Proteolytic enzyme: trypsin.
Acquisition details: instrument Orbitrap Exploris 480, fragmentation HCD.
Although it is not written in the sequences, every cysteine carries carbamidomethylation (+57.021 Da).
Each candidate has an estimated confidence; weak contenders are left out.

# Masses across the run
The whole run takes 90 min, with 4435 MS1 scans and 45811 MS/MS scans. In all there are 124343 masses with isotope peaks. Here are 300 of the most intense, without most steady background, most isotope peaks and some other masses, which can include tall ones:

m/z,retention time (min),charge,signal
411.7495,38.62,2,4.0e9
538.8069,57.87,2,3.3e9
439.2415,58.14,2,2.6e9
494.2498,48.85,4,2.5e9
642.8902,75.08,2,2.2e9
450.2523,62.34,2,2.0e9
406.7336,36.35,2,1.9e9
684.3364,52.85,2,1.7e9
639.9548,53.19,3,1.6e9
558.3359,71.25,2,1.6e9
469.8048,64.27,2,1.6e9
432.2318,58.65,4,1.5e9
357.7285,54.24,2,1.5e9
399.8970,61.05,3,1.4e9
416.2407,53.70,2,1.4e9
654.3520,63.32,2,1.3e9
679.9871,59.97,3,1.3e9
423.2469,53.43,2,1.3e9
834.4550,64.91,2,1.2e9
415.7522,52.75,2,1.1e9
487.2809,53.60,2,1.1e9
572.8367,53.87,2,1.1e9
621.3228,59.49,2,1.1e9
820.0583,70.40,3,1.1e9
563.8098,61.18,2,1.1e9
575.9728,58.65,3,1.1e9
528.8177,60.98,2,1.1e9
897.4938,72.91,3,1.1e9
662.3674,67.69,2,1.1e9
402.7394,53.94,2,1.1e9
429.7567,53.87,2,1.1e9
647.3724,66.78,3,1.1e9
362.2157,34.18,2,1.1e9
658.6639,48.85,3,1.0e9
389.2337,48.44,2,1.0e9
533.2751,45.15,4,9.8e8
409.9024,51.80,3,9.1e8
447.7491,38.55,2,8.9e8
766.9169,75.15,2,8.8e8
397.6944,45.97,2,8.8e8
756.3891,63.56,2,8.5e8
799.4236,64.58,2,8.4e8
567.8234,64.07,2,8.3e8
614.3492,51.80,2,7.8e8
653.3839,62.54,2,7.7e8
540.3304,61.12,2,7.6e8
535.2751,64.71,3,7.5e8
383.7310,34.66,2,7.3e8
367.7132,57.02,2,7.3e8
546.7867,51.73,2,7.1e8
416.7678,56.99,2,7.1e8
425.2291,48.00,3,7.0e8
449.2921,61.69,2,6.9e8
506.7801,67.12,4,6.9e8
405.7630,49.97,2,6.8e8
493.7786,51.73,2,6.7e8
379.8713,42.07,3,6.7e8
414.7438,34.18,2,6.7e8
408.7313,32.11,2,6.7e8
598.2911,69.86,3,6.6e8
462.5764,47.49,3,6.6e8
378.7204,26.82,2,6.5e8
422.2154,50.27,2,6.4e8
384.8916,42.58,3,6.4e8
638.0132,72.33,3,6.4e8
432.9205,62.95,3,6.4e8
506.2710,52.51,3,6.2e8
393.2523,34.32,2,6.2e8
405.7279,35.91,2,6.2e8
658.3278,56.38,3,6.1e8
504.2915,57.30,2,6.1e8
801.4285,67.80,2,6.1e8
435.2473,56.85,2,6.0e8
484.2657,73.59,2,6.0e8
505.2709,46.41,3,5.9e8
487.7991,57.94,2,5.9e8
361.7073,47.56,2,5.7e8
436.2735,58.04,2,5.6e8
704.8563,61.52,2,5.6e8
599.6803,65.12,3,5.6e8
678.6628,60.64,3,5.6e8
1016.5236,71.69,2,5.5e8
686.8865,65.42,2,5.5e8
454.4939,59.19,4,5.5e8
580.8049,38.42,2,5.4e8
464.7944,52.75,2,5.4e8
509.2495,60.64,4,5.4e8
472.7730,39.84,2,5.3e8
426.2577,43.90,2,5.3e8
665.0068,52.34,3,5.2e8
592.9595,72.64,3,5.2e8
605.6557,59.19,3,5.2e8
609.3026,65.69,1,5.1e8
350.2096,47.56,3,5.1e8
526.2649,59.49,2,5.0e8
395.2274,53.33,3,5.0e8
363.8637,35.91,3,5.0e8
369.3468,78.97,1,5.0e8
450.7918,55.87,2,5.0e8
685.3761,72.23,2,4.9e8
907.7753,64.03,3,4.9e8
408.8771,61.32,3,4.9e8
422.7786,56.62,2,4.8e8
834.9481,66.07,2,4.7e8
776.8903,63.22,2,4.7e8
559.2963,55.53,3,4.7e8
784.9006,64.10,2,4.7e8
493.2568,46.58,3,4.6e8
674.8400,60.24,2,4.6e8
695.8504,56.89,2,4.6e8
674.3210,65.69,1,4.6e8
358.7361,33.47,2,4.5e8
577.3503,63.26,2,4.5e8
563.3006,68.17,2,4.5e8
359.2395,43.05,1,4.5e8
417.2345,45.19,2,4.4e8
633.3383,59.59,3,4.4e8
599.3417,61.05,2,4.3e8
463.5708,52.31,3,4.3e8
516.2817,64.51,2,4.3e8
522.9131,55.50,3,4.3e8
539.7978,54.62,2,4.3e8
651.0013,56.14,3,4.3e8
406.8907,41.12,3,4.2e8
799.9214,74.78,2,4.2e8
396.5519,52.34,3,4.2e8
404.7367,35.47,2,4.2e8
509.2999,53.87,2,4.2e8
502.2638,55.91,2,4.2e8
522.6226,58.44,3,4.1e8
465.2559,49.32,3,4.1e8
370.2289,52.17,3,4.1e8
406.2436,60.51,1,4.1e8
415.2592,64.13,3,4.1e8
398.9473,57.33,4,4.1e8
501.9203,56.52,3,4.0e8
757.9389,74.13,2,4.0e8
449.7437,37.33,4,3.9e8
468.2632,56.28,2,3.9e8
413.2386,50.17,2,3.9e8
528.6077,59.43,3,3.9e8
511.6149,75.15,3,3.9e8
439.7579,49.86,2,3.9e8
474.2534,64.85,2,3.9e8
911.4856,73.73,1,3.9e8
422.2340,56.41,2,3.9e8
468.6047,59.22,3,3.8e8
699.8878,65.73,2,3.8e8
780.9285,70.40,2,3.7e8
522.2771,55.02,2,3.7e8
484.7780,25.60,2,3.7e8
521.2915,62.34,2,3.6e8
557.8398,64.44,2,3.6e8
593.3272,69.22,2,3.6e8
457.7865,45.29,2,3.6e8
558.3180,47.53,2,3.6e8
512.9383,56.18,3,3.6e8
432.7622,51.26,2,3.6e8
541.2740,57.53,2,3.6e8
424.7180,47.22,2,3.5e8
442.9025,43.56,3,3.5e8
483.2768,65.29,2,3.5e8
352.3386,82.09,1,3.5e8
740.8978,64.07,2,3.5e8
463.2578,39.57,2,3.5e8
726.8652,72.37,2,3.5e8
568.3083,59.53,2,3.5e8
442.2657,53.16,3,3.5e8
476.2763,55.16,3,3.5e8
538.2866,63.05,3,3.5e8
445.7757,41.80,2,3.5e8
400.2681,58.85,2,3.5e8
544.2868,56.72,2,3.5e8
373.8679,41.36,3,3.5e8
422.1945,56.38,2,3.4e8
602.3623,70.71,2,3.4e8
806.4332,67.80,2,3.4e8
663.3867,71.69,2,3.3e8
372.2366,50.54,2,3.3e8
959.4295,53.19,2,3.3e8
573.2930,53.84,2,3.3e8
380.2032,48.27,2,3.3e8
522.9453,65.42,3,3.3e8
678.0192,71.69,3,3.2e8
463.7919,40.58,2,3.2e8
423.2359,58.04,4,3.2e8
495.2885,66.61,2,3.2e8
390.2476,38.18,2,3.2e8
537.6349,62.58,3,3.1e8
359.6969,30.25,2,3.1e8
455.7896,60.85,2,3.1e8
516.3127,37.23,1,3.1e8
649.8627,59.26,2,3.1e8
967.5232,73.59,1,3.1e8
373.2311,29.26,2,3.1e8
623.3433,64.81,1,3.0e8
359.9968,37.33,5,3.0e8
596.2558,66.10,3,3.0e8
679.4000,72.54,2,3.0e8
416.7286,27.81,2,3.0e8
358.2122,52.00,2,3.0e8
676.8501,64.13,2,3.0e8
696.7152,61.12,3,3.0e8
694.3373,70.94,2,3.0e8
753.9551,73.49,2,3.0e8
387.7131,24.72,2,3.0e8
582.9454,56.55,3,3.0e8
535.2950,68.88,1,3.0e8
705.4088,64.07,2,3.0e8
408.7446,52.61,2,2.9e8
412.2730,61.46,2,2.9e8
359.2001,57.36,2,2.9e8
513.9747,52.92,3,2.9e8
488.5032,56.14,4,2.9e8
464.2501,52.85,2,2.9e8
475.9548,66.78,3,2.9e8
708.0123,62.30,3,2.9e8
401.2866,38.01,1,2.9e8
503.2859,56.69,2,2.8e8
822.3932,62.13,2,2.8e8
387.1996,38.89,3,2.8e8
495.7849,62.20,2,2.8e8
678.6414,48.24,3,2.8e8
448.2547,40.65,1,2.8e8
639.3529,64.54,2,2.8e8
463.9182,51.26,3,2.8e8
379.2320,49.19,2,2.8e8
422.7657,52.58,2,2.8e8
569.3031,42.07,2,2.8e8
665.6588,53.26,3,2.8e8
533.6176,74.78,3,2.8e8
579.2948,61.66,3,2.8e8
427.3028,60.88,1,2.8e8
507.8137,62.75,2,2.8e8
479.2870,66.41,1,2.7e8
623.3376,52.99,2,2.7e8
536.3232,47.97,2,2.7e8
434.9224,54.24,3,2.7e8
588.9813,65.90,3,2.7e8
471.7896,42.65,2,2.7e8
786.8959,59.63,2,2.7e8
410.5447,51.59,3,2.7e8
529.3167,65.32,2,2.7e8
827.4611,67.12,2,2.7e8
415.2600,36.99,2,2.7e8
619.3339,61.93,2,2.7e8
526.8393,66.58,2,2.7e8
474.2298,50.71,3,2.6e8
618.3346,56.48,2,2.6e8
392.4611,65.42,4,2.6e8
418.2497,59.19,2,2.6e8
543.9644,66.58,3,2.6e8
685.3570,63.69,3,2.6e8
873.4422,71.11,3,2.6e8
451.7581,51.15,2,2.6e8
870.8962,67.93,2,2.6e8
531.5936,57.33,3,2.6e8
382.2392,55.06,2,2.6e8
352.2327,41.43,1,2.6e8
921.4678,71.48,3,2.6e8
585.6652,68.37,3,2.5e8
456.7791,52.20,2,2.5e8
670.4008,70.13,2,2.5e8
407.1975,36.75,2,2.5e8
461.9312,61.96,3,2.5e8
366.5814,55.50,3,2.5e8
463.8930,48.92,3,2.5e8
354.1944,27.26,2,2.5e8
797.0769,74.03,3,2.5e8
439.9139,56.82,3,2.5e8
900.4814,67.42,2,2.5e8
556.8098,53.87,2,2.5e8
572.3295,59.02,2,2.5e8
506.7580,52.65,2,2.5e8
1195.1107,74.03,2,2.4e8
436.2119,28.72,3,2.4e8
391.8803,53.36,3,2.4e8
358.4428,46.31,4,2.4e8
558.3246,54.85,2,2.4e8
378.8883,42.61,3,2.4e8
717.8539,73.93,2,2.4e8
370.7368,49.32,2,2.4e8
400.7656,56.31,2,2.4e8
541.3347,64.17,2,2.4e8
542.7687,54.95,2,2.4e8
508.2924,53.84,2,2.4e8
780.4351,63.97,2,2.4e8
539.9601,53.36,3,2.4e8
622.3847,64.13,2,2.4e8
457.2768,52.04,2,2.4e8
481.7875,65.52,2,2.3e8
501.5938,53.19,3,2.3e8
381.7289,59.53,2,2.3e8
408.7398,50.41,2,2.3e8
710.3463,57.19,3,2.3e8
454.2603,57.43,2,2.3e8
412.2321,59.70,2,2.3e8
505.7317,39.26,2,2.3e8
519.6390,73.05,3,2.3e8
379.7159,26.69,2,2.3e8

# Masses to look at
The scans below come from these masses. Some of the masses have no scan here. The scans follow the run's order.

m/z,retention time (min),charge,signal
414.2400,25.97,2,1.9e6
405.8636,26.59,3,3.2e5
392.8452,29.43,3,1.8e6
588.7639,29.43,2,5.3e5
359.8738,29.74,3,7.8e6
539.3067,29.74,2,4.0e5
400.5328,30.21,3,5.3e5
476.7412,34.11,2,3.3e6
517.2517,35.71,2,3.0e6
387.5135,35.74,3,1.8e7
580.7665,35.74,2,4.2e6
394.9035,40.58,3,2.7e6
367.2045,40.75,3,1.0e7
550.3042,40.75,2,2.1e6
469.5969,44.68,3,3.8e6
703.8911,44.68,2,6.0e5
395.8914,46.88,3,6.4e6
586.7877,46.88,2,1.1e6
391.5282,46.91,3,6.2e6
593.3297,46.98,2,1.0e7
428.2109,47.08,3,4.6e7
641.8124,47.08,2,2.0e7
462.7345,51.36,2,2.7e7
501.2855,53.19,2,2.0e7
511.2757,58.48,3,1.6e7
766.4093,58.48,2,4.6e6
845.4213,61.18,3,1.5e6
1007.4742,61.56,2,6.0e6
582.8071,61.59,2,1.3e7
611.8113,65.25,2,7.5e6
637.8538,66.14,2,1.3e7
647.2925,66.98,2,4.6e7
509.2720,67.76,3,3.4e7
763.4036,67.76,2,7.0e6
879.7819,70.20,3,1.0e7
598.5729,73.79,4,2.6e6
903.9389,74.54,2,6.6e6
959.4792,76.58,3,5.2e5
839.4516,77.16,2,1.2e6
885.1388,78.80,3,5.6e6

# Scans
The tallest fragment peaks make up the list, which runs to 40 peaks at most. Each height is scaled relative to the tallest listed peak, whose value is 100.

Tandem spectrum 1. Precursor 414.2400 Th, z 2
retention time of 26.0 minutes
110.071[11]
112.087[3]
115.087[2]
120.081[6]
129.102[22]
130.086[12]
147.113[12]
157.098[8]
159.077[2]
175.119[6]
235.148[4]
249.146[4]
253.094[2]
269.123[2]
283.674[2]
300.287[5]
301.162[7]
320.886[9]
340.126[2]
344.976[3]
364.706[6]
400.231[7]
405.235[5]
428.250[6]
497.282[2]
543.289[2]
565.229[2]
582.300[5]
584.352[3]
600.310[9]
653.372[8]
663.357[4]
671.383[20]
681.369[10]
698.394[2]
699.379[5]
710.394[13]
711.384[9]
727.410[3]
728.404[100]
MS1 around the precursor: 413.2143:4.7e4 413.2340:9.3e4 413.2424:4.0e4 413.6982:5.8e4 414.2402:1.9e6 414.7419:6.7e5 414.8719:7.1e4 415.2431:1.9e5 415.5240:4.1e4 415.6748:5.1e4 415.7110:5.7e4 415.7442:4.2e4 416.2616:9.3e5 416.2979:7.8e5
Proposed peptide: VGSRPPSK
Estimated confidence: secure, 99%
Assigned peaks:
112.087: R-NH3 immonium
129.102: a2+
130.086: y1-NH3+
147.113: y1+
157.098: b2+
249.146: b5++
283.674: y5-H2O++
301.162: internal GSR
364.706: y7++
400.231: b4+
405.235: p-H2O++
428.250: y4+
497.282: b5+
584.352: y5+
653.372: y6-H2O+
663.357: b7-H2O+
671.383: y6+
681.369: b7+
710.394: y7-H2O+
711.384: y7-NH3+
728.404: y7+

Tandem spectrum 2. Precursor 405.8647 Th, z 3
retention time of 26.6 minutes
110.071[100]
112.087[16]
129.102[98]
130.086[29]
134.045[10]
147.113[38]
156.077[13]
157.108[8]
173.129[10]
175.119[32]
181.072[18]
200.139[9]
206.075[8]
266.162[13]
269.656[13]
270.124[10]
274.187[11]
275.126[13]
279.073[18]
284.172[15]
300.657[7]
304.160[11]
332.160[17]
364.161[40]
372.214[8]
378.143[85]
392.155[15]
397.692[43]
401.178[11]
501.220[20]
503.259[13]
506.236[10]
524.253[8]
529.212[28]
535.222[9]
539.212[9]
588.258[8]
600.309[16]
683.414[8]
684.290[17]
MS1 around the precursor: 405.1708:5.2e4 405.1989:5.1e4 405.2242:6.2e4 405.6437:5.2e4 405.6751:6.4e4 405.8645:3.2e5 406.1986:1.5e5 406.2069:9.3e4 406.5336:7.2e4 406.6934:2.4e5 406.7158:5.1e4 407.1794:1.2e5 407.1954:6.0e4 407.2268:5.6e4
Proposed peptide: KPSSEVEM(ox)HR
Estimated confidence: uncertain, 60%
Alternative assignments: other (uncertain, 40%)
Assigned peaks:
110.071: H immonium
112.087: R-NH3 immonium
157.108: y1-H2O+
175.119: y1+
588.258: y4+

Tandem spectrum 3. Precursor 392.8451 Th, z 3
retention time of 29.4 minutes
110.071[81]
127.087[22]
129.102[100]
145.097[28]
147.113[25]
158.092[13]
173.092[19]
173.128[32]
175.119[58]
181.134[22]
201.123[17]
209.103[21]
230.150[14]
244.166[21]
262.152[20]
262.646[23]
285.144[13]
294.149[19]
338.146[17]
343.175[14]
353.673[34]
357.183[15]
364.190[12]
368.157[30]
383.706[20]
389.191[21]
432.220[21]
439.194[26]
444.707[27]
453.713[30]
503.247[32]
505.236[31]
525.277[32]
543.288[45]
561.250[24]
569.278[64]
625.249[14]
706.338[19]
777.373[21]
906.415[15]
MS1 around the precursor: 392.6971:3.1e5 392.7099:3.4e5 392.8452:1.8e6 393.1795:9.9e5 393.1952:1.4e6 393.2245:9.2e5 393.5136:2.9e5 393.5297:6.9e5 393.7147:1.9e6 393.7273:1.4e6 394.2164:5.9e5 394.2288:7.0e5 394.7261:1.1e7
Proposed peptide: TEHAISEDM(ox)K
Estimated confidence: secure, 99%
Assigned peaks:
110.071: H immonium
129.102: y1-H2O+
147.113: y1+
230.150: y2-CH4SO+
294.149: y2+
368.157: b3+
439.194: b4+
561.250: y5-CH4SO+
625.249: y5+

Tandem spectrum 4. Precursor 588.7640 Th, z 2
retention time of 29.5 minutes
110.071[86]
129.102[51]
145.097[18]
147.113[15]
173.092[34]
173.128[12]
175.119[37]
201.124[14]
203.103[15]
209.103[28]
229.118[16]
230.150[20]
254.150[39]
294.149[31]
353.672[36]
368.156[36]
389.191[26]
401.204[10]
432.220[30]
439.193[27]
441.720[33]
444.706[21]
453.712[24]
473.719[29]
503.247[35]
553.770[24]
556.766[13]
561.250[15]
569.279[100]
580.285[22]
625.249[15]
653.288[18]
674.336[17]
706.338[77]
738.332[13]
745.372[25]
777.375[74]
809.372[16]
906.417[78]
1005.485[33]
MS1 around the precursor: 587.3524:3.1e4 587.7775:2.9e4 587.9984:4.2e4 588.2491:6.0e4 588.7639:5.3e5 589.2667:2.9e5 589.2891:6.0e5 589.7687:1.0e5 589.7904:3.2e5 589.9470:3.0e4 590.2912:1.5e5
The same neutral mass as scan 3, in a different charge state and at about the same time. Recurring here: scan 3's b3+, b4+, y1+, y2+ and y5+.
Proposed peptide: TEHAISEDM(ox)K
Estimated confidence: secure, 99%
Assigned peaks:
110.071: H immonium
129.102: y1-H2O+
147.113: y1+
203.103: a2+
230.150: y2-CH4SO+
294.149: y2+
368.156: b3+
401.204: internal AISE
439.193: b4+
441.720: y8-CH4SO++
473.719: y8++
556.766: p-CH4SO++
561.250: y5-CH4SO+
625.249: y5+
674.336: y6-CH4SO+
738.332: y6+
745.372: y7-CH4SO+
809.372: y7+

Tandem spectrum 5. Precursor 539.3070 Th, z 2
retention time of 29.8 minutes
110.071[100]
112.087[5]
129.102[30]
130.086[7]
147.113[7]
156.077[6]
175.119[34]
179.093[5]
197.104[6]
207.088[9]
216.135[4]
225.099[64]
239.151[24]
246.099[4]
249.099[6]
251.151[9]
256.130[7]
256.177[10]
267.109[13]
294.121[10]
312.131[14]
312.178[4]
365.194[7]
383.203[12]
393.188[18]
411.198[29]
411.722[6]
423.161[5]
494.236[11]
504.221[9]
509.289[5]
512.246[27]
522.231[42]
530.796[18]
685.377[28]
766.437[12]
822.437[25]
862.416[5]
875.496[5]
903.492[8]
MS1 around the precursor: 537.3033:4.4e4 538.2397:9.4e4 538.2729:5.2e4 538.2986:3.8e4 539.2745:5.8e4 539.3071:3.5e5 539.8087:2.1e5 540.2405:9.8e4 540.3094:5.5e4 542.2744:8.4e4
Proposed peptide: VRHPLYHR
Estimated confidence: probable, 95%
Assigned peaks:
110.071: H immonium
112.087: R-NH3 immonium
175.119: y1+
239.151: b2-NH3+
256.177: b2+
312.178: y2+
411.722: y6++
530.796: p-NH3++
685.377: y5+
766.437: b6+
822.437: y6+
875.496: a7+
903.492: b7+

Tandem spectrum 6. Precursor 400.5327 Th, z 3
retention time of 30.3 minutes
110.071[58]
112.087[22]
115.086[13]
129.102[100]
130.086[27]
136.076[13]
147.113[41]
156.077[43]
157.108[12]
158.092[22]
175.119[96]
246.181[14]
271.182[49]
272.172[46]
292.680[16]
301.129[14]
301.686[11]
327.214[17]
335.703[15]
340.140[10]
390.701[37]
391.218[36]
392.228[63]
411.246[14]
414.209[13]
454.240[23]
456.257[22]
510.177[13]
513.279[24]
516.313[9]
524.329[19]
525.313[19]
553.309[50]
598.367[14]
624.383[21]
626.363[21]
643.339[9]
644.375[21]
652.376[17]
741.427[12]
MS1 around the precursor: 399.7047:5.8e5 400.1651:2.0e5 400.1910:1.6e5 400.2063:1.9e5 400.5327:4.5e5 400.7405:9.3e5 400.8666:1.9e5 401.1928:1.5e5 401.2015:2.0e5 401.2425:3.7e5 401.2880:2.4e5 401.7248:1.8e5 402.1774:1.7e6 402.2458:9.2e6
Proposed peptide: KPSSEVEMHR
Estimated confidence: uncertain, 60%
Alternative assignments: RM(ox)DKNASSFK (outside chance, 5%); other (outside chance, 35%)
The evidence is split between these peptides.
Assigned peaks under the best match:
110.071: H immonium
112.087: R-NH3 immonium
157.108: y1-H2O+
158.092: y1-NH3+
175.119: y1+

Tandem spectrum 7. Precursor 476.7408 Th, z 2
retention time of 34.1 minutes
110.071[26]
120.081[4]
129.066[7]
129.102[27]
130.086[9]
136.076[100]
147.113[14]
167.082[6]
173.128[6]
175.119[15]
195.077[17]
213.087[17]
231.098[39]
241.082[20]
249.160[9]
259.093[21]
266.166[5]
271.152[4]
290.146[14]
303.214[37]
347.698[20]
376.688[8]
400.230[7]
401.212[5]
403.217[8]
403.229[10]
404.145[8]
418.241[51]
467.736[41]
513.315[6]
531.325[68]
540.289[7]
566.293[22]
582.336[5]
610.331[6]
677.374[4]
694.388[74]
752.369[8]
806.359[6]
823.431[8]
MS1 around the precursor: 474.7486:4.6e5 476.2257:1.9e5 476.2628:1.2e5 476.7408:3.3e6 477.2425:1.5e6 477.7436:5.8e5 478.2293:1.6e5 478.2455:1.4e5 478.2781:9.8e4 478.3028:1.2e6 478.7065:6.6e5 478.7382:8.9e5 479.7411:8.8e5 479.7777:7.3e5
Proposed peptide: EEYLDRK
Estimated confidence: secure, 99%
Assigned peaks:
129.102: y1-H2O+
130.086: y1-NH3+
136.076: Y immonium
147.113: y1+
231.098: a2+
241.082: b2-H2O+
259.093: b2+
266.166: y4++
303.214: y2+
347.698: y5++
400.230: y3-H2O+
401.212: y3-NH3+
403.217: y6-H2O++
404.145: b3-H2O+
418.241: y3+
467.736: p-H2O++
513.315: y4-H2O+
531.325: y4+
694.388: y5+
823.431: y6+

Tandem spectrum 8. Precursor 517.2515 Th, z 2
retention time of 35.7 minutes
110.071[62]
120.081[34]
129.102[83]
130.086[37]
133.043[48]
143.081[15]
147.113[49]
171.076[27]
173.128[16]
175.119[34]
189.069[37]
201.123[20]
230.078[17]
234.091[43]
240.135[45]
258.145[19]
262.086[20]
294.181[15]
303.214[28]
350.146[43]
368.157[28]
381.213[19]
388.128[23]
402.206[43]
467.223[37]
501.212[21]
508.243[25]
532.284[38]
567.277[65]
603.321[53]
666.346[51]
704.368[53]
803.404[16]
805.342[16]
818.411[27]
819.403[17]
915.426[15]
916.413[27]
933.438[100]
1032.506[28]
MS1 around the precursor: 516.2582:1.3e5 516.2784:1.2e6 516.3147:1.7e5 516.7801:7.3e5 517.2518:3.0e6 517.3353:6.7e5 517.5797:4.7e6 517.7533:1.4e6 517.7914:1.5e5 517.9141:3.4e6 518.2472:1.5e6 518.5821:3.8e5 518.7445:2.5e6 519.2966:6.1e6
Proposed peptide: ETHVGESFK
Estimated confidence: secure, 99%
Assigned peaks:
110.071: H immonium
120.081: F immonium
129.102: y1-H2O+
130.086: y1-NH3+
147.113: y1+
294.181: y2+
350.146: b3-H2O+
368.157: b3+
381.213: y3+
402.206: y7++
467.223: b4+
508.243: p-H2O++
567.277: y5+
666.346: y6+
803.404: y7+

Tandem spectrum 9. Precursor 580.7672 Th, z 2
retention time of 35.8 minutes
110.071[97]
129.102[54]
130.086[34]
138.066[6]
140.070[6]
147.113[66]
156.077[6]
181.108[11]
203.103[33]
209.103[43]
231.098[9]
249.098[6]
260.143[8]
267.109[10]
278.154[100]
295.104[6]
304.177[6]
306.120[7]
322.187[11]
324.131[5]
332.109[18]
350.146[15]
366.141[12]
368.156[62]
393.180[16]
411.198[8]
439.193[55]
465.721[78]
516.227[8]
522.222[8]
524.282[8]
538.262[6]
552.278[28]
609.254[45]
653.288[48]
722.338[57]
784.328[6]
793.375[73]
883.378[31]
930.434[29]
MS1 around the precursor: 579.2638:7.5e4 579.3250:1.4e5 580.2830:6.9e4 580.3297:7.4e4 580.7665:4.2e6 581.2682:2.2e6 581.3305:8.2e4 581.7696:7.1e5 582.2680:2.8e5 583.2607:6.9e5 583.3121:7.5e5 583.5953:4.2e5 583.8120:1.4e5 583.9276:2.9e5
Against scan 4, this peptide measures about 15.99 Da lighter. Shared peaks include that scan's b3+, b4+ and y1+. Moved by the same mass, divided by the ion's charge: that scan's y2+ to 278.154, y5+ to 609.254, y6+ to 722.338, y7+ to 793.375, y8++ to 465.721.
Proposed peptide: TEHAISEDMK
Estimated confidence: secure, 99%
Assigned peaks:
110.071: H immonium
129.102: y1-H2O+
130.086: y1-NH3+
147.113: y1+
181.108: internal HA-CO
203.103: a2+
209.103: internal HA
231.098: b2+
249.098: internal EH-H2O
260.143: y2-H2O+
267.109: internal EH
278.154: y2+
322.187: internal HAI
332.109: internal SED
350.146: b3-H2O+
368.156: b3+
393.180: y3+
411.198: a4+
439.193: b4+
465.721: y8++
522.222: y4+
524.282: a5+
552.278: b5+
609.254: y5+
722.338: y6+
793.375: y7+
883.378: b8+
930.434: y8+

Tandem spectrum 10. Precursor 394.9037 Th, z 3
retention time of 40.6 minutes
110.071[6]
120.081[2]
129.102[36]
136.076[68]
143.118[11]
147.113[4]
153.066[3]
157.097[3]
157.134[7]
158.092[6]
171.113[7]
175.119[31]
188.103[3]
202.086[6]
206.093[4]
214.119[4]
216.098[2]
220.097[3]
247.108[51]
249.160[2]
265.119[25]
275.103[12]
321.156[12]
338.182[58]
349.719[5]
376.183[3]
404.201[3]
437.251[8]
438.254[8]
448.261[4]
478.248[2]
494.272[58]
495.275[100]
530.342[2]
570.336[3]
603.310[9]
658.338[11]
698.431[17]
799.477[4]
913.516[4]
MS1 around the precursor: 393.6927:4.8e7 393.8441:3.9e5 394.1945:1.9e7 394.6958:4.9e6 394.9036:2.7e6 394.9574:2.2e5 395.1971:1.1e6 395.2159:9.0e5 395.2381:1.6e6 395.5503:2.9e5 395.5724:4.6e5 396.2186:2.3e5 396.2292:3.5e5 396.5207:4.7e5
Proposed peptide: VAVNTPANIRK
Estimated confidence: probable, 90%
Assigned peaks:
129.102: y1-H2O+
143.118: a2+
147.113: y1+
171.113: b2+
349.719: y6++
448.261: y8-H2O++
530.342: y4+
698.431: y6+
799.477: y7+
913.516: y8+

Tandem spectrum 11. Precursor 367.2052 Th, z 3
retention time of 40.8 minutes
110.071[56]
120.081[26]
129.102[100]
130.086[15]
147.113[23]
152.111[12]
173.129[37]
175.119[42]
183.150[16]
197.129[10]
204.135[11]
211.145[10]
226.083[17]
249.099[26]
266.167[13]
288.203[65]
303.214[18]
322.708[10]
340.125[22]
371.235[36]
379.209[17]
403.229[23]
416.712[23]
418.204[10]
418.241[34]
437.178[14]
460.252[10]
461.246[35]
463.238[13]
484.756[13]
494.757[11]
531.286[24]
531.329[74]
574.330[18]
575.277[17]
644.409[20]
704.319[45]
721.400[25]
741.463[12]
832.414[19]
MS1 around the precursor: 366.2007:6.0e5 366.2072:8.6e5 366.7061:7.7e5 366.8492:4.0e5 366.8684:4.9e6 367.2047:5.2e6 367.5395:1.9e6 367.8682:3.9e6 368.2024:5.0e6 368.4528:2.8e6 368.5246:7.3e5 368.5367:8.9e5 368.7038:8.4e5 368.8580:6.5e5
Proposed peptide: QNDPLLDRK via the M+1 peak
Estimated confidence: probable, 90%
Assigned peaks:
129.102: y1-H2O+
130.086: y1-NH3+
147.113: y1+
152.111: y2++
226.083: b2-NH3+
266.167: y4++
303.214: y2+
322.708: y5++
340.125: b3-H2O+
371.235: y6++
418.241: y3+
437.178: b4-H2O+
531.329: y4+
644.409: y5+
741.463: y6+
Likely also present: IQHFISQAR (3+, m/z 367.21): y1+ 175.119, b3+ 379.209, y4+ 461.246, y5+ 574.330, y6+ 721.400

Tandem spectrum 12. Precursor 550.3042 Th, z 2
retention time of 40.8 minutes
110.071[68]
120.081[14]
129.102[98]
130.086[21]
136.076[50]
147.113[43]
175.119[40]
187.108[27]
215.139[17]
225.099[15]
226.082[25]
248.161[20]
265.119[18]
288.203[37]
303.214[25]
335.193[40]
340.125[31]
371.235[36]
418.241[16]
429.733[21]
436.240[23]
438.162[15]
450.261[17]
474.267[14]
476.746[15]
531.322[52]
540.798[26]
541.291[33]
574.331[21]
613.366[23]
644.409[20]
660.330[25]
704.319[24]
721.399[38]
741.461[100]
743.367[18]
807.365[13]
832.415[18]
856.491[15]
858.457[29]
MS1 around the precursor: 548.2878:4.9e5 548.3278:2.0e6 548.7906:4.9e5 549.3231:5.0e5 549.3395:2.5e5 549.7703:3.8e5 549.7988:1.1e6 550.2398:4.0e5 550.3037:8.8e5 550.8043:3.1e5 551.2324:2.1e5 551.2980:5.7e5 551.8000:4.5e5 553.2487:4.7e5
Proposed peptide: QNDPLLDRK via the M+1 peak
Estimated confidence: probable, 90%
Alternative assignments: IQHFISQAR (outside chance, 5%)
The evidence is split between these peptides.
Assigned peaks under the best match:
129.102: y1-H2O+
130.086: y1-NH3+
147.113: y1+
225.099: b2-H2O+
226.082: b2-NH3+
303.214: y2+
340.125: b3-H2O+
371.235: y6++
418.241: y3+
438.162: b4-NH3+
476.746: b8++
531.322: y4+
540.798: p-H2O++
541.291: p-NH3++
644.409: y5+
741.461: y6+
856.491: y7+

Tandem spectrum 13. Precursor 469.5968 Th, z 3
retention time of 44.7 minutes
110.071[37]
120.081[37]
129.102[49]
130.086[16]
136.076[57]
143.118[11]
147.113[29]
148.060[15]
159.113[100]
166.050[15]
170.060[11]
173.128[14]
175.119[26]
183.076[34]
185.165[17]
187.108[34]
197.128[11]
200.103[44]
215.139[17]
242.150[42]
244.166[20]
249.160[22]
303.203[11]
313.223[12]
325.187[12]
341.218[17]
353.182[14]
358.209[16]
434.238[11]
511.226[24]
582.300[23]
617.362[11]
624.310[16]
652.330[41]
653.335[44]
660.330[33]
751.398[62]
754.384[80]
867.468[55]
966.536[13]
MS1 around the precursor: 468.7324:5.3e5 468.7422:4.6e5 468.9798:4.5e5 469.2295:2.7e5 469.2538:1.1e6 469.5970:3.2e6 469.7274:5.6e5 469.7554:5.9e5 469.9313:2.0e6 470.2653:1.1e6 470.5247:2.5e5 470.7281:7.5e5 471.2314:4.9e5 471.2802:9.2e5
Proposed peptide: AQAGLVITASHNPK
Estimated confidence: secure, 99%
Assigned peaks:
110.071: H immonium
129.102: y1-H2O+
130.086: y1-NH3+
147.113: y1+
183.076: b2-NH3+
200.103: b2+
242.150: internal AGL
244.166: y2+
341.218: internal AGLV
358.209: y3+
434.238: y8++
582.300: y5+
653.335: y6+
754.384: y7+
867.468: y8+
966.536: y9+

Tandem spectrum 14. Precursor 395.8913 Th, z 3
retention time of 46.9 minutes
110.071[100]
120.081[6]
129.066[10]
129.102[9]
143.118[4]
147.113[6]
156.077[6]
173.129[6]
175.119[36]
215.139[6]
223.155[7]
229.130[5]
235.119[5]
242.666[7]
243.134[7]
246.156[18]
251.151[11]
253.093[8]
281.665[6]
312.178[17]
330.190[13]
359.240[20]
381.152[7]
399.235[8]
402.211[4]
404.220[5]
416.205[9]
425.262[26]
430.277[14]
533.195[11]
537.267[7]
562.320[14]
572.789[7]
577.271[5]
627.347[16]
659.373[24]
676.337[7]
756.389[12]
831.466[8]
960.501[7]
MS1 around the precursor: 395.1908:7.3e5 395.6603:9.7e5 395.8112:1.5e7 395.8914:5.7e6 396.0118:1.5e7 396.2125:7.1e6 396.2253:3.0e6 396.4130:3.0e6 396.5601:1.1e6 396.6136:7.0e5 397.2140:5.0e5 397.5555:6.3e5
Proposed peptide: LREIDEAIAR
Estimated confidence: secure, 99%
Assigned peaks:
175.119: y1+
229.130: y2-NH3+
246.156: y2+
359.240: y3+
399.235: b3+
430.277: y4+
627.347: b5+
756.389: b6+
Likely also present: AGADHITVHLEATPHIHR (5+, m/z 395.81): b2+ 129.066, y2+ 312.178, y3+ 425.262, y4+ 562.320, y5+ 659.373, y8+ 960.501

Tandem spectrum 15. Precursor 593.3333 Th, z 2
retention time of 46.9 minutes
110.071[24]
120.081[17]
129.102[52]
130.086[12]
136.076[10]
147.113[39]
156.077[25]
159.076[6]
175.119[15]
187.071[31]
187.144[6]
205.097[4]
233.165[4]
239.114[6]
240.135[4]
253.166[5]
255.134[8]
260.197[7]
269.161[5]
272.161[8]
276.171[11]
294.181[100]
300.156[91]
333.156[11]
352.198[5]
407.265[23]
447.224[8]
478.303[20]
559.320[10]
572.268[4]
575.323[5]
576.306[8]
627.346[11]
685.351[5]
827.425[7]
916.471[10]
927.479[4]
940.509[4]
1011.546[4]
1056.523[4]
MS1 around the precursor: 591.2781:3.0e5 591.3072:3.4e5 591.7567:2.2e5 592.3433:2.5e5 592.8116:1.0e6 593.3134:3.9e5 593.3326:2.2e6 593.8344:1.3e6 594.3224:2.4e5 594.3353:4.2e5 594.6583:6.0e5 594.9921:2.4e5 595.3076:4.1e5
Proposed peptide: LREIDEAIAR
Estimated confidence: probable, 90%
Assigned peaks:
175.119: y1+
253.166: b2-NH3+
559.320: y5+
627.346: b5+
827.425: b7+
916.471: y8+
940.509: b8+
1011.546: b9+

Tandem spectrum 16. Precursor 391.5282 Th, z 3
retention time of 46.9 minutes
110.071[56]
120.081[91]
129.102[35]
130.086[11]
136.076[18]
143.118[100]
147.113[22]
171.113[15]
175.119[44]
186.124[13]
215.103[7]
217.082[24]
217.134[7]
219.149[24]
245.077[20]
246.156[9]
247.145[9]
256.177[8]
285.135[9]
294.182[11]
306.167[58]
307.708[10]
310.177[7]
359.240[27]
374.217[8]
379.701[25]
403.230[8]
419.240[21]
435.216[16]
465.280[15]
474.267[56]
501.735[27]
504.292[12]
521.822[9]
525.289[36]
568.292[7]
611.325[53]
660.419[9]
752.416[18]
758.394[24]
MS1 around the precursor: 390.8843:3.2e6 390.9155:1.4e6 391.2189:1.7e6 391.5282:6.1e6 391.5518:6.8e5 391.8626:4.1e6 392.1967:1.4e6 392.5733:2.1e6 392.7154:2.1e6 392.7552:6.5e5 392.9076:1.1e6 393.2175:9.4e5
Proposed peptide: AVDEFHDIAR
Estimated confidence: secure, 99%
Assigned peaks:
110.071: H immonium
120.081: F immonium
143.118: a2+
171.113: b2+
175.119: y1+
215.103: internal VD
217.082: internal DE-CO
245.077: internal DE
246.156: y2+
285.135: internal FH
306.167: y5++
359.240: y3+
379.701: y6++
435.216: y7-H2O++
474.267: y4+
501.735: y8++
611.325: y5+
758.394: y6+

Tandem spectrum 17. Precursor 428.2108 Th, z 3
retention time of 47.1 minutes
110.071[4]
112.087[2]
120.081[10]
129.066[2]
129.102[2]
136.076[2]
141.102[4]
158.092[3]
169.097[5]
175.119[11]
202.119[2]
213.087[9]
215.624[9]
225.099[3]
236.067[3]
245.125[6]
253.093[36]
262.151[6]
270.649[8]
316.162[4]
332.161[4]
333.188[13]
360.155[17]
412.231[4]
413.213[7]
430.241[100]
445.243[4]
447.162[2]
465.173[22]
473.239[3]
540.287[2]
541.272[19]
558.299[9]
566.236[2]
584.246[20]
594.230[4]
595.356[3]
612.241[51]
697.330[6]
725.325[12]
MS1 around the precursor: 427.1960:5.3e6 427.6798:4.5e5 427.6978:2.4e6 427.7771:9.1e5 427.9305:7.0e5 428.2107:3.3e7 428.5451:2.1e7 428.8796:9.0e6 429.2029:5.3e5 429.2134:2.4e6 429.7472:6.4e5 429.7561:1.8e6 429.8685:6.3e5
Proposed peptide: DHPDFIQPASR
Estimated confidence: secure, 99%
Assigned peaks:
110.071: H immonium
112.087: R-NH3 immonium
120.081: F immonium
141.102: internal PA-CO
158.092: y1-NH3+
169.097: internal PA
175.119: y1+
213.087: internal PD
215.624: y4++
225.099: a2+
245.125: y2-NH3+
253.093: b2+
262.151: y2+
270.649: y5-H2O++
316.162: y3-NH3+
333.188: y3+
360.155: internal PDF
412.231: y4-H2O+
413.213: y4-NH3+
430.241: y4+
447.162: b4-H2O+
465.173: b4+
473.239: internal PDFI
540.287: y5-H2O+
541.272: y5-NH3+
558.299: y5+
584.246: a5+
594.230: b5-H2O+
612.241: b5+
697.330: a6+
725.325: b6+

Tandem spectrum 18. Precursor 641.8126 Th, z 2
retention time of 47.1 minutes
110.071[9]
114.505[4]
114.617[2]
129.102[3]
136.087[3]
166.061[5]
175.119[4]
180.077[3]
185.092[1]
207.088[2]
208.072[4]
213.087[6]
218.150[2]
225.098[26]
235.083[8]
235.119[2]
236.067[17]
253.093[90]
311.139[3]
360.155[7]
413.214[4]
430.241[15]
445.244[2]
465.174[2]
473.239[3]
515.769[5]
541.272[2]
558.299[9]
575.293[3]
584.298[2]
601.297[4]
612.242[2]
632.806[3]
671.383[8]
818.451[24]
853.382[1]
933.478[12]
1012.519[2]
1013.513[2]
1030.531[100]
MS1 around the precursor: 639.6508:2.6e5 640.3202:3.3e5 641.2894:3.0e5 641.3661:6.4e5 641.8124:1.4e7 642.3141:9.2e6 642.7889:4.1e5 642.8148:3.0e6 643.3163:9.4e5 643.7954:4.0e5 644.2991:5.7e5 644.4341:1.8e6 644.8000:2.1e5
Same neutral mass as scan 17, in a different charge state and at about the same time. Recurring here: that scan's b2+, b4+, b5+, y1+, y4+ and y5+.
Proposed peptide: DHPDFIQPASR
Estimated confidence: secure, 99%
Assigned peaks:
110.071: H immonium
175.119: y1+
185.092: internal PD-CO
213.087: internal PD
225.098: a2+
235.083: b2-H2O+
235.119: internal HP
253.093: b2+
360.155: internal PDF
413.214: y4-NH3+
430.241: y4+
465.174: b4+
473.239: internal PDFI
515.769: y9++
541.272: y5-NH3+
558.299: y5+
575.293: y10-H2O++
584.298: y10++
601.297: internal PDFIQ
612.242: b5+
632.806: p-H2O++
671.383: y6+
818.451: y7+
853.382: b7+
933.478: y8+
1012.519: y9-H2O+
1013.513: y9-NH3+
1030.531: y9+

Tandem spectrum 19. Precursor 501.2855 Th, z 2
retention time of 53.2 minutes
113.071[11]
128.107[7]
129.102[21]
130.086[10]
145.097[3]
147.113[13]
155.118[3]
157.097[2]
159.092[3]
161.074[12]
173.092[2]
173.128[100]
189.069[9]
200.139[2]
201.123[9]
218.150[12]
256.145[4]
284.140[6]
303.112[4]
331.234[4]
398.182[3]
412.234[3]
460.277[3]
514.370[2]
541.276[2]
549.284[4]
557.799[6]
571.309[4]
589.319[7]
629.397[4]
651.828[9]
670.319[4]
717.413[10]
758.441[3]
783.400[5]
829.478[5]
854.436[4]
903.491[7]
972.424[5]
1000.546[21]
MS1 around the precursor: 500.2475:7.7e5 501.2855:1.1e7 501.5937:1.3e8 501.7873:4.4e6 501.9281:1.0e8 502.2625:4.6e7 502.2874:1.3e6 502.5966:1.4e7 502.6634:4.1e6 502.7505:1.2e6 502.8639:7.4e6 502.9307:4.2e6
Proposed peptide: ATAEDIIIR
Estimated confidence: probable, 90%
Assigned peaks:
145.097: a2+
173.092: b2+
514.370: y4+
629.397: y5+
758.441: y6+
829.478: y7+
Likely also present: TVGMNPWKEEIAK (3+, m/z 501.59): y1+ 147.113, b2+ 201.123, y2+ 218.150, y3+ 331.234, y4+ 460.277, y5+ 589.319, y6+ 717.413, y7+ 903.491, y8+ 1000.546

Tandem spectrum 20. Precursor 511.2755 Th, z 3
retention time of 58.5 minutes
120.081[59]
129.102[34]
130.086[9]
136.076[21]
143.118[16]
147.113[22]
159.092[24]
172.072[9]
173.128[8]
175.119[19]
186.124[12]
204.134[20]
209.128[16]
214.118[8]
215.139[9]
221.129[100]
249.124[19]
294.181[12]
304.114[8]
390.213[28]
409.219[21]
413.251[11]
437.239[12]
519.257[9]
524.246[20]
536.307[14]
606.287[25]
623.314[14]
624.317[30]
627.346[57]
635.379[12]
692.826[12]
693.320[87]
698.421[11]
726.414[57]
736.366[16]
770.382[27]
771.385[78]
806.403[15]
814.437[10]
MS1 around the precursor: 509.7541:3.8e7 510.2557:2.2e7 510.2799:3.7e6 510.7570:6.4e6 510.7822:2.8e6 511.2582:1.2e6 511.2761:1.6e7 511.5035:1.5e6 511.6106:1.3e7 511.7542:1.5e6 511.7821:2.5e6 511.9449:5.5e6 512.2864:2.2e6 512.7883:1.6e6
Proposed peptide: KGINVDVISSEWGK
Estimated confidence: secure, 99%
Assigned peaks:
129.102: y1-H2O+
130.086: y1-NH3+
147.113: y1+
159.092: W immonium
186.124: b2+
204.134: y2+
304.114: internal SSE
390.213: y3+
413.251: b4+
519.257: y4+
606.287: y5+
627.346: b6+
693.320: y6+
698.421: a7+
726.414: b7+
806.403: y7+
Likely also present: TFFVDYAR (2+, m/z 509.75): y1+ 175.119, b2+ 249.124, y3+ 409.219, y4+ 524.246, y5+ 623.314, y6+ 770.382

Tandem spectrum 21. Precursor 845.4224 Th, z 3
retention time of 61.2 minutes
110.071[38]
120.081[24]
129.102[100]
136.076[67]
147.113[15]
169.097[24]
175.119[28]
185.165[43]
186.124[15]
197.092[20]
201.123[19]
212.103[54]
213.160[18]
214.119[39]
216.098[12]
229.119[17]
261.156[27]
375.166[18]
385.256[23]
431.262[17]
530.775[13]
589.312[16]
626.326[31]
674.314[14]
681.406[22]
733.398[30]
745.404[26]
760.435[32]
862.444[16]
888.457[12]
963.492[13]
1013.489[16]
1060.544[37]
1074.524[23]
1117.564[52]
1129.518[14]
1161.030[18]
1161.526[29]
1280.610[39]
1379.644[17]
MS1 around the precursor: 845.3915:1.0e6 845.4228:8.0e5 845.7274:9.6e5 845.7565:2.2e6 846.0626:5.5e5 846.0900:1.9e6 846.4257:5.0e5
Proposed peptide: Q(deam)VLENTGAQALQYGPTEGYQPLR
Estimated confidence: uncertain, 55%
Alternative assignments: QVLEN(deam)TGAQALQYGPTEGYQPLR (outside chance, 25%); QVLENTGAQ(deam)ALQYGPTEGYQPLR (outside chance, 5%)
Assigned peaks under the best match:
136.076: Y immonium
175.119: y1+
201.123: a2+
229.119: b2+
385.256: y3+
530.775: y9++
733.398: y6+
862.444: y7+
963.492: y8+
1013.489: b10+
1060.544: y9+
1117.564: y10+

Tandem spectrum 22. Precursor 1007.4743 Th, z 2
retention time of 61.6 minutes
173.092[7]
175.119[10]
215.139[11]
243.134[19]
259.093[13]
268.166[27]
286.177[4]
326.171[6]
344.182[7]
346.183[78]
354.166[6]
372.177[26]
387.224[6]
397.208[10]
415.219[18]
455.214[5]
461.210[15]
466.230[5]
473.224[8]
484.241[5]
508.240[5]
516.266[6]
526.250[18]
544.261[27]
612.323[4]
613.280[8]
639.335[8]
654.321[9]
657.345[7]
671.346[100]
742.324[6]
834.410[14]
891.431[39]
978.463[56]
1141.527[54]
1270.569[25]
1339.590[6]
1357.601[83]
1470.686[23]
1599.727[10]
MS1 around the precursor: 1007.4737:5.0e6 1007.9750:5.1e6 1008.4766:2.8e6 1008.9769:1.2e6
Proposed peptide: ATLEEISEYSGYPIDGNR
Estimated confidence: secure, 99%
Assigned peaks:
173.092: b2+
175.119: y1+
215.139: internal TL
243.134: internal LE
259.093: internal EE
268.166: b3-H2O+
286.177: b3+
326.171: internal PID
344.182: internal TLE
346.183: y3+
354.166: internal LEE-H2O
372.177: internal LEE
387.224: a4+
397.208: b4-H2O+
415.219: b4+
461.210: y4+
473.224: internal TLEE
516.266: a5+
526.250: b5-H2O+
544.261: b5+
639.335: b6-H2O+
654.321: y6-NH3+
657.345: b6+
671.346: y6+
834.410: y7+
891.431: y8+
978.463: y9+
1141.527: y10+
1270.569: y11+
1339.590: y12-H2O+
1357.601: y12+
1470.686: y13+
1599.727: y14+

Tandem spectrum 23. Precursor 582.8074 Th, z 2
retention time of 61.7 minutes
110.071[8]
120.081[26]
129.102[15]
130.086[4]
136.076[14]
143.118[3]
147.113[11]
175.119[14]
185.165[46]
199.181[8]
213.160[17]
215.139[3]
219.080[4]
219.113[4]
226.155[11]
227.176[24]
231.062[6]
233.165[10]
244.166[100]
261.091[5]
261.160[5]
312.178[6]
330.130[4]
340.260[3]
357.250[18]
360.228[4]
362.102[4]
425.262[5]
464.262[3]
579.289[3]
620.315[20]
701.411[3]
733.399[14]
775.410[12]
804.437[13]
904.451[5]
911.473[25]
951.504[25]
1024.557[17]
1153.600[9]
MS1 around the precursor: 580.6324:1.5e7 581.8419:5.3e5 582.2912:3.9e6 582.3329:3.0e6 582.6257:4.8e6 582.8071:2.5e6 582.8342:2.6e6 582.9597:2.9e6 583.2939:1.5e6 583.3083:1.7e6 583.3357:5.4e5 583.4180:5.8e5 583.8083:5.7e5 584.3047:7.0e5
Proposed peptide: IFEPVDAAFR
Estimated confidence: probable, 90%
Assigned peaks:
120.081: F immonium
175.119: y1+
233.165: a2+
261.160: b2+
464.262: y4+
579.289: y5+
775.410: y7+
904.451: y8+

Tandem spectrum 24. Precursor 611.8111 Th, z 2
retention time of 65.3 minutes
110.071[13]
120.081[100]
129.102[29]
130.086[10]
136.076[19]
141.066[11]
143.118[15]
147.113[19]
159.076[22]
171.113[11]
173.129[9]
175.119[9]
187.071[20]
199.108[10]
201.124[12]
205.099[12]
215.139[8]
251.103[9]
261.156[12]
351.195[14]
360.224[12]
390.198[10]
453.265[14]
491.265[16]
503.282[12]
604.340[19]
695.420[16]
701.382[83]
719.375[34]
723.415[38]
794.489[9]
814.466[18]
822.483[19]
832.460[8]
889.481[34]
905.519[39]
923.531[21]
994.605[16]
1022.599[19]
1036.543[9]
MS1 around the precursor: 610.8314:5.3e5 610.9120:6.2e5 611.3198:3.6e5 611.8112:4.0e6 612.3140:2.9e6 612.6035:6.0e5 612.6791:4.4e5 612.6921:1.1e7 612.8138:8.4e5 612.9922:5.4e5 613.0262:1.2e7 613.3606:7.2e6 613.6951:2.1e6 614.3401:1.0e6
Proposed peptide: GEFGIDIMNVK
Estimated confidence: secure, 99%
Assigned peaks:
120.081: F immonium
129.102: y1-H2O+
130.086: y1-NH3+
147.113: y1+
159.076: a2+
187.071: b2+
360.224: y3+
491.265: y4+
719.375: y6+
832.460: y7+
889.481: y8+
1036.543: y9+
Likely also present: GIDRPAIVTVLPTLEGGK (3+, m/z 612.69): b2+ 171.113, y3+ 261.156, y4+ 390.198, y5+ 503.282, y7+ 701.382, b7+ 723.415, y8+ 814.466, b8+ 822.483, b9+ 923.531, b10+ 1022.599

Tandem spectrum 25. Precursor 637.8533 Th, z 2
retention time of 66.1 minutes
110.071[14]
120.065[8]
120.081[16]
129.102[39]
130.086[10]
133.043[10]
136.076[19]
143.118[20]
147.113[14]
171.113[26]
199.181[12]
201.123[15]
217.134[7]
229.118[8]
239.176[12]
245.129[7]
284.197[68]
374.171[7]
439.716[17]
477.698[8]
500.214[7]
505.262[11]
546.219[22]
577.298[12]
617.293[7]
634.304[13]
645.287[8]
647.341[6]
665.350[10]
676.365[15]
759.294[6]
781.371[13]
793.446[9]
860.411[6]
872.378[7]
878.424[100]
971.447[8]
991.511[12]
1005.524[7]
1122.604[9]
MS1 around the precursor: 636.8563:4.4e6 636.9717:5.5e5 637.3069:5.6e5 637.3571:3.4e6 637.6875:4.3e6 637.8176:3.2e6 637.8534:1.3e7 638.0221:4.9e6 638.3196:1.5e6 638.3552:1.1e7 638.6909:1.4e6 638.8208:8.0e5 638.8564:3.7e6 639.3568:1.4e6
Proposed peptide: none found

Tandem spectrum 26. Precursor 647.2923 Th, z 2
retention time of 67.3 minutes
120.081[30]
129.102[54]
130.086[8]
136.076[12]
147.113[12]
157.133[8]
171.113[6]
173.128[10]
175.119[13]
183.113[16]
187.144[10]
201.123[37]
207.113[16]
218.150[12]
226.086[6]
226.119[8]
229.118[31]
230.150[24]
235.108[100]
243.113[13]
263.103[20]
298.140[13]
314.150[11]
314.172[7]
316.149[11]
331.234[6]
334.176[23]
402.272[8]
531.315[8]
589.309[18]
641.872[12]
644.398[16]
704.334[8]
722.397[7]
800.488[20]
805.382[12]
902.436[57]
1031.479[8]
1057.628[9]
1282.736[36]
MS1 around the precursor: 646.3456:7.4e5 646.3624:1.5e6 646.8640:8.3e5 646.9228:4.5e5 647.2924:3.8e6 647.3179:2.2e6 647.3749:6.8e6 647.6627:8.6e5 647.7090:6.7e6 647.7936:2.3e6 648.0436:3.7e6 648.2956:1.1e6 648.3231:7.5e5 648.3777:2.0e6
Proposed peptide: DFEPTDWLDR
Estimated confidence: secure, 99%
Assigned peaks:
120.081: F immonium
175.119: y1+
235.108: a2+
263.103: b2+
589.309: y4+
704.334: y5+
805.382: y6+
902.436: y7+
1031.479: y8+
Likely also present: LDSLTKPQGSLGVLEALAK (3+, m/z 647.37): y1+ 147.113, y2+ 218.150, b2+ 229.118, b3+ 316.149, y3+ 331.234, y4+ 402.272, y5+ 531.315, y6+ 644.398, y8+ 800.488, y11+ 1057.628, y13+ 1282.736

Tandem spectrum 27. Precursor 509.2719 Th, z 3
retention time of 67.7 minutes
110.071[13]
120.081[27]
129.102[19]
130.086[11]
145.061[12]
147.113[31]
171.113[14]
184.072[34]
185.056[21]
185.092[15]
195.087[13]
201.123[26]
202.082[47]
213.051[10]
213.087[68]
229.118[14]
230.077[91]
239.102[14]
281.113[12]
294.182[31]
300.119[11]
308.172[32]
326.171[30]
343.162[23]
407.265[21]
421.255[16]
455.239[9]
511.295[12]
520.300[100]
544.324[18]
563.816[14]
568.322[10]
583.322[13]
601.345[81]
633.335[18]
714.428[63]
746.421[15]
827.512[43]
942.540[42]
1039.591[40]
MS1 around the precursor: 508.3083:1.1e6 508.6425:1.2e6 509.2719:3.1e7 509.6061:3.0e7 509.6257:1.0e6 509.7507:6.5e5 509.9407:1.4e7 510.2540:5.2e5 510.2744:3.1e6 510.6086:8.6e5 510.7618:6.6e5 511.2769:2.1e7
Proposed peptide: NDLGSPDLLGHLFK
Estimated confidence: secure, 99%
Assigned peaks:
110.071: H immonium
120.081: F immonium
129.102: y1-H2O+
130.086: y1-NH3+
145.061: internal GS
147.113: y1+
171.113: internal LG
185.092: internal SP
195.087: internal GH
201.123: internal DL-CO
202.082: a2+
213.051: b2-NH3+
213.087: internal PD
229.118: internal DL
230.077: b2+
294.182: y2+
300.119: internal SPD
308.172: internal LGH
326.171: internal PDL
343.162: b3+
407.265: y3+
421.255: internal LLGH
455.239: internal GHLF
511.295: y9-H2O++
520.300: y9++
544.324: y4+
563.816: y10++
583.322: y11-H2O++
601.345: y5+
633.335: internal PDLLGH
714.428: y6+
827.512: y7+
942.540: y8+
1039.591: y9+

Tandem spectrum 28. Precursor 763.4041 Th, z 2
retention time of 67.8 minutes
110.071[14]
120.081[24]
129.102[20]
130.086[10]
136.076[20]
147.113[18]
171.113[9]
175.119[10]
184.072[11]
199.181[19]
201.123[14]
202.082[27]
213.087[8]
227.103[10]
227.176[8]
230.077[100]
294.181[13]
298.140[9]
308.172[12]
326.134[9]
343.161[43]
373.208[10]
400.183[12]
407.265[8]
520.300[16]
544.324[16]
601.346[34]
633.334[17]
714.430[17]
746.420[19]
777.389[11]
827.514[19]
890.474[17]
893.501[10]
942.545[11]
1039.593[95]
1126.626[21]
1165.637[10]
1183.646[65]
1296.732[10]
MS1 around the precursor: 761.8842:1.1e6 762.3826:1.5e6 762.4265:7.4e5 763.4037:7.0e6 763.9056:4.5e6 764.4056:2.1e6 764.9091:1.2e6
The same neutral mass as scan 27, in a different charge state and at about the same time. Recurring here: scan 27's y3+, y4+, y5+, y6+, y7+, y8+, y9+ and y9++.
Proposed peptide: NDLGSPDLLGHLFK
Estimated confidence: secure, 99%
Assigned peaks:
110.071: H immonium
120.081: F immonium
129.102: y1-H2O+
130.086: y1-NH3+
147.113: y1+
171.113: internal LG
199.181: internal LL-CO
202.082: a2+
213.087: internal PD
227.176: internal LL
230.077: b2+
294.181: y2+
308.172: internal LGH
326.134: b3-NH3+
343.161: b3+
400.183: b4+
407.265: y3+
520.300: y9++
544.324: y4+
601.346: y5+
633.334: internal PDLLGH
714.430: y6+
827.514: y7+
942.545: y8+
1039.593: y9+
1126.626: y10+
1165.637: y11-H2O+
1183.646: y11+
1296.732: y12+

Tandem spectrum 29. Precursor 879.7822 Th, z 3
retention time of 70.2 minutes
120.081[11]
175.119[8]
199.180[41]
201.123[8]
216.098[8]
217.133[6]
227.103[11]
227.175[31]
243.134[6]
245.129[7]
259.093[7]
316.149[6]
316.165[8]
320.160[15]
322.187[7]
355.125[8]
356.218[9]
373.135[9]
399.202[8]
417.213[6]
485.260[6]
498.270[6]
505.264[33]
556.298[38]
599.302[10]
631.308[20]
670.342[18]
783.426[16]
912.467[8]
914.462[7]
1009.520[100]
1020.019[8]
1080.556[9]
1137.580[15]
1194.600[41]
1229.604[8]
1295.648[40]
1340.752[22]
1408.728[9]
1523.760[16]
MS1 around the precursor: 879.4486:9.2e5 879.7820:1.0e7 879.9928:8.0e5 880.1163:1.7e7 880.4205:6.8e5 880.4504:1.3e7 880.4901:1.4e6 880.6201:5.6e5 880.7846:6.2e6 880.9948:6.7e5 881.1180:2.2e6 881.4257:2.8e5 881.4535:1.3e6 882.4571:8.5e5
Proposed peptide: LLEENPFATVDITGGAPELNPHFR
Estimated confidence: secure, 99%
Assigned peaks:
120.081: F immonium
175.119: y1+
199.180: a2+
201.123: internal TV
216.098: internal TGG
217.133: internal PF-CO
227.103: internal PE
227.175: b2+
243.134: internal LE
245.129: internal PF
259.093: internal EE
316.149: internal TVD
316.165: internal PFA
320.160: internal FAT
322.187: y2+
355.125: internal EEN-H2O
356.218: b3+
373.135: internal EEN
417.213: internal PFAT
485.260: b4+
505.264: y8++
556.298: y4+
599.302: b5+
631.308: internal PFATVD
670.342: y5+
783.426: y6+
912.467: y7+
914.462: b8+
1009.520: y8+
1020.019: y19++
1080.556: y9+
1137.580: y10+
1194.600: y11+
1229.604: b11+
1295.648: y12+
1408.728: y13+
1523.760: y14+

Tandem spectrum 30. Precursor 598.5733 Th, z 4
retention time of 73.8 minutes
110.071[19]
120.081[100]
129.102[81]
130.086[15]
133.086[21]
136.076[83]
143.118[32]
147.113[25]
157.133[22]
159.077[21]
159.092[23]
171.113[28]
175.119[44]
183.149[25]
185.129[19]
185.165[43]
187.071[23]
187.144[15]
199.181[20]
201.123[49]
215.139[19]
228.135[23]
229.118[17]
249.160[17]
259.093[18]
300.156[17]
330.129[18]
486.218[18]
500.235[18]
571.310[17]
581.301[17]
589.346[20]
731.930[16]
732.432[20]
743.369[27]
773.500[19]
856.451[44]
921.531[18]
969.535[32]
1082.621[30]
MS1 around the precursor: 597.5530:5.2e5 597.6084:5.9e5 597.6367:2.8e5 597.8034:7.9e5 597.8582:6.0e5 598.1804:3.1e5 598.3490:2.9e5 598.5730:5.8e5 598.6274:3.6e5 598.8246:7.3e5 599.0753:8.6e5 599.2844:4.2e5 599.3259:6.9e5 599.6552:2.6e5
Proposed peptide: GEETSTNPIATIFAWTGALKKR
Estimated confidence: uncertain, 60%
Alternative assignments: other (uncertain, 40%)
Assigned peaks:
120.081: F immonium
159.077: a2+
159.092: W immonium
175.119: y1+
187.071: b2+
589.346: y10++
731.930: y13++
732.432: y13++ iso1
773.500: y7+

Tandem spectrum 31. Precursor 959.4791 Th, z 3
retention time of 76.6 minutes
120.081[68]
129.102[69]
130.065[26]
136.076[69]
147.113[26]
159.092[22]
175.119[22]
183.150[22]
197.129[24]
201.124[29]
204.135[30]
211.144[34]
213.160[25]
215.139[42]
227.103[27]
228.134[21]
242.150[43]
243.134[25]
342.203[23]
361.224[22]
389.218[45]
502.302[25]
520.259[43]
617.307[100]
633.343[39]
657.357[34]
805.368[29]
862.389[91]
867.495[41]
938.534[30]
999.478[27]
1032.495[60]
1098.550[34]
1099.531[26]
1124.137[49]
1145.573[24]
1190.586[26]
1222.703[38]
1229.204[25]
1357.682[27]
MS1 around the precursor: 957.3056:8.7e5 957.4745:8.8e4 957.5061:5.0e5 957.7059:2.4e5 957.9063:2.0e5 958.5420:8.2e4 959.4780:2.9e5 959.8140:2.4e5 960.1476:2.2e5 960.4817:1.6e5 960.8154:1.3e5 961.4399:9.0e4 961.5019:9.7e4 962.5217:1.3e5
Proposed peptide: IAGFIMPELVDGSCIQLGIGGMPNAMGK
Estimated confidence: probable, 90%
Assigned peaks:
120.081: F immonium
129.102: y1-H2O+
147.113: y1+
204.135: y2+
213.160: internal LV
215.139: internal EL-CO
227.103: internal PE
228.134: internal GIG
242.150: b3+
243.134: internal EL
342.203: internal ELV
361.224: a4+
389.218: b4+
502.302: b5+
520.259: y5+
617.307: y6+
633.343: b6+
805.368: y8+
862.389: y9+
1032.495: y11+
1145.573: y12+

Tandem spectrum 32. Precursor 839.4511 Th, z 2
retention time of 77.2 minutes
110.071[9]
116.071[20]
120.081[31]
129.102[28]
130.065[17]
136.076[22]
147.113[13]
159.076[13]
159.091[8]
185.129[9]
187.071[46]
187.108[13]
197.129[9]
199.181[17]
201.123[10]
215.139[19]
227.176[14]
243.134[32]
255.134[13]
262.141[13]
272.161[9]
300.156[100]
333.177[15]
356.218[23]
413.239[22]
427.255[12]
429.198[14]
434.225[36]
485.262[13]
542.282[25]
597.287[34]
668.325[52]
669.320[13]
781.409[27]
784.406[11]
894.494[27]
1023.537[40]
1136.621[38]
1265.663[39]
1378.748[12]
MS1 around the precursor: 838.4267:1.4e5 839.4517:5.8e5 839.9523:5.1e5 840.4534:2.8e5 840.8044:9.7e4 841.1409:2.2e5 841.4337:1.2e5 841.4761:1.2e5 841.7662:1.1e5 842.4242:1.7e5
Proposed peptide: DALLEIELIAYTADK
Estimated confidence: secure, 99%
Assigned peaks:
129.102: y1-H2O+
136.076: Y immonium
147.113: y1+
159.076: a2+
185.129: internal AL
187.071: b2+
199.181: internal LL-CO
215.139: internal LE-CO
227.176: internal LL
243.134: internal LE
262.141: y2+
272.161: a3+
300.156: b3+
333.177: y3+
356.218: internal LLE
413.239: b4+
427.255: internal ALLE
434.225: y4+
485.262: internal LEIE
542.282: b5+
597.287: y5+
668.325: y6+
781.409: y7+
784.406: b7+
894.494: y8+
1023.537: y9+
1136.621: y10+
1265.663: y11+
1378.748: y12+

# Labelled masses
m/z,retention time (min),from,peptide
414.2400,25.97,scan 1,VGSRPPSK
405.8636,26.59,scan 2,KPSSEVEM(ox)HR (uncertain)
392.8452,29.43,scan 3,TEHAISEDM(ox)K
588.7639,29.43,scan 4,TEHAISEDM(ox)K
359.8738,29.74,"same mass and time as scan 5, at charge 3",VRHPLYHR
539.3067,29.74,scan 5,VRHPLYHR
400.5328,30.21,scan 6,KPSSEVEMHR (uncertain)
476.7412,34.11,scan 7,EEYLDRK
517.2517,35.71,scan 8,ETHVGESFK
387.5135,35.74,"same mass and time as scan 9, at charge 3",TEHAISEDMK
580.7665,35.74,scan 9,TEHAISEDMK
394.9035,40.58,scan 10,VAVNTPANIRK
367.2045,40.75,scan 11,QNDPLLDRK via the M+1 peak
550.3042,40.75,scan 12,QNDPLLDRK via the M+1 peak
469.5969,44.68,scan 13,AQAGLVITASHNPK
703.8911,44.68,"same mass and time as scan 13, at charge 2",AQAGLVITASHNPK
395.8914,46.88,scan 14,LREIDEAIAR
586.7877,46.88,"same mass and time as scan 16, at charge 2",AVDEFHDIAR
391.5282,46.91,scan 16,AVDEFHDIAR
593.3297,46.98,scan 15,LREIDEAIAR
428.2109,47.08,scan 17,DHPDFIQPASR
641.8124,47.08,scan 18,DHPDFIQPASR
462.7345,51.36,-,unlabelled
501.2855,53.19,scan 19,ATAEDIIIR
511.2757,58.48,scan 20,KGINVDVISSEWGK
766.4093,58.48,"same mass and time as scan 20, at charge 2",KGINVDVISSEWGK
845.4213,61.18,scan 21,Q(deam)VLENTGAQALQYGPTEGYQPLR (uncertain)
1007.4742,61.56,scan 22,ATLEEISEYSGYPIDGNR
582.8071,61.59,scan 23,IFEPVDAAFR
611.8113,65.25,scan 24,GEFGIDIMNVK
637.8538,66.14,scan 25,unlabelled
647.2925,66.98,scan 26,DFEPTDWLDR
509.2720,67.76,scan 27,NDLGSPDLLGHLFK
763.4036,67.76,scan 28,NDLGSPDLLGHLFK
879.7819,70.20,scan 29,LLEENPFATVDITGGAPELNPHFR
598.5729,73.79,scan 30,GEETSTNPIATIFAWTGALKKR (uncertain)
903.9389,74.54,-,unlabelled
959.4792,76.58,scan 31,IAGFIMPELVDGSCIQLGIGGMPNAMGK
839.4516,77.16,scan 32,DALLEIELIAYTADK
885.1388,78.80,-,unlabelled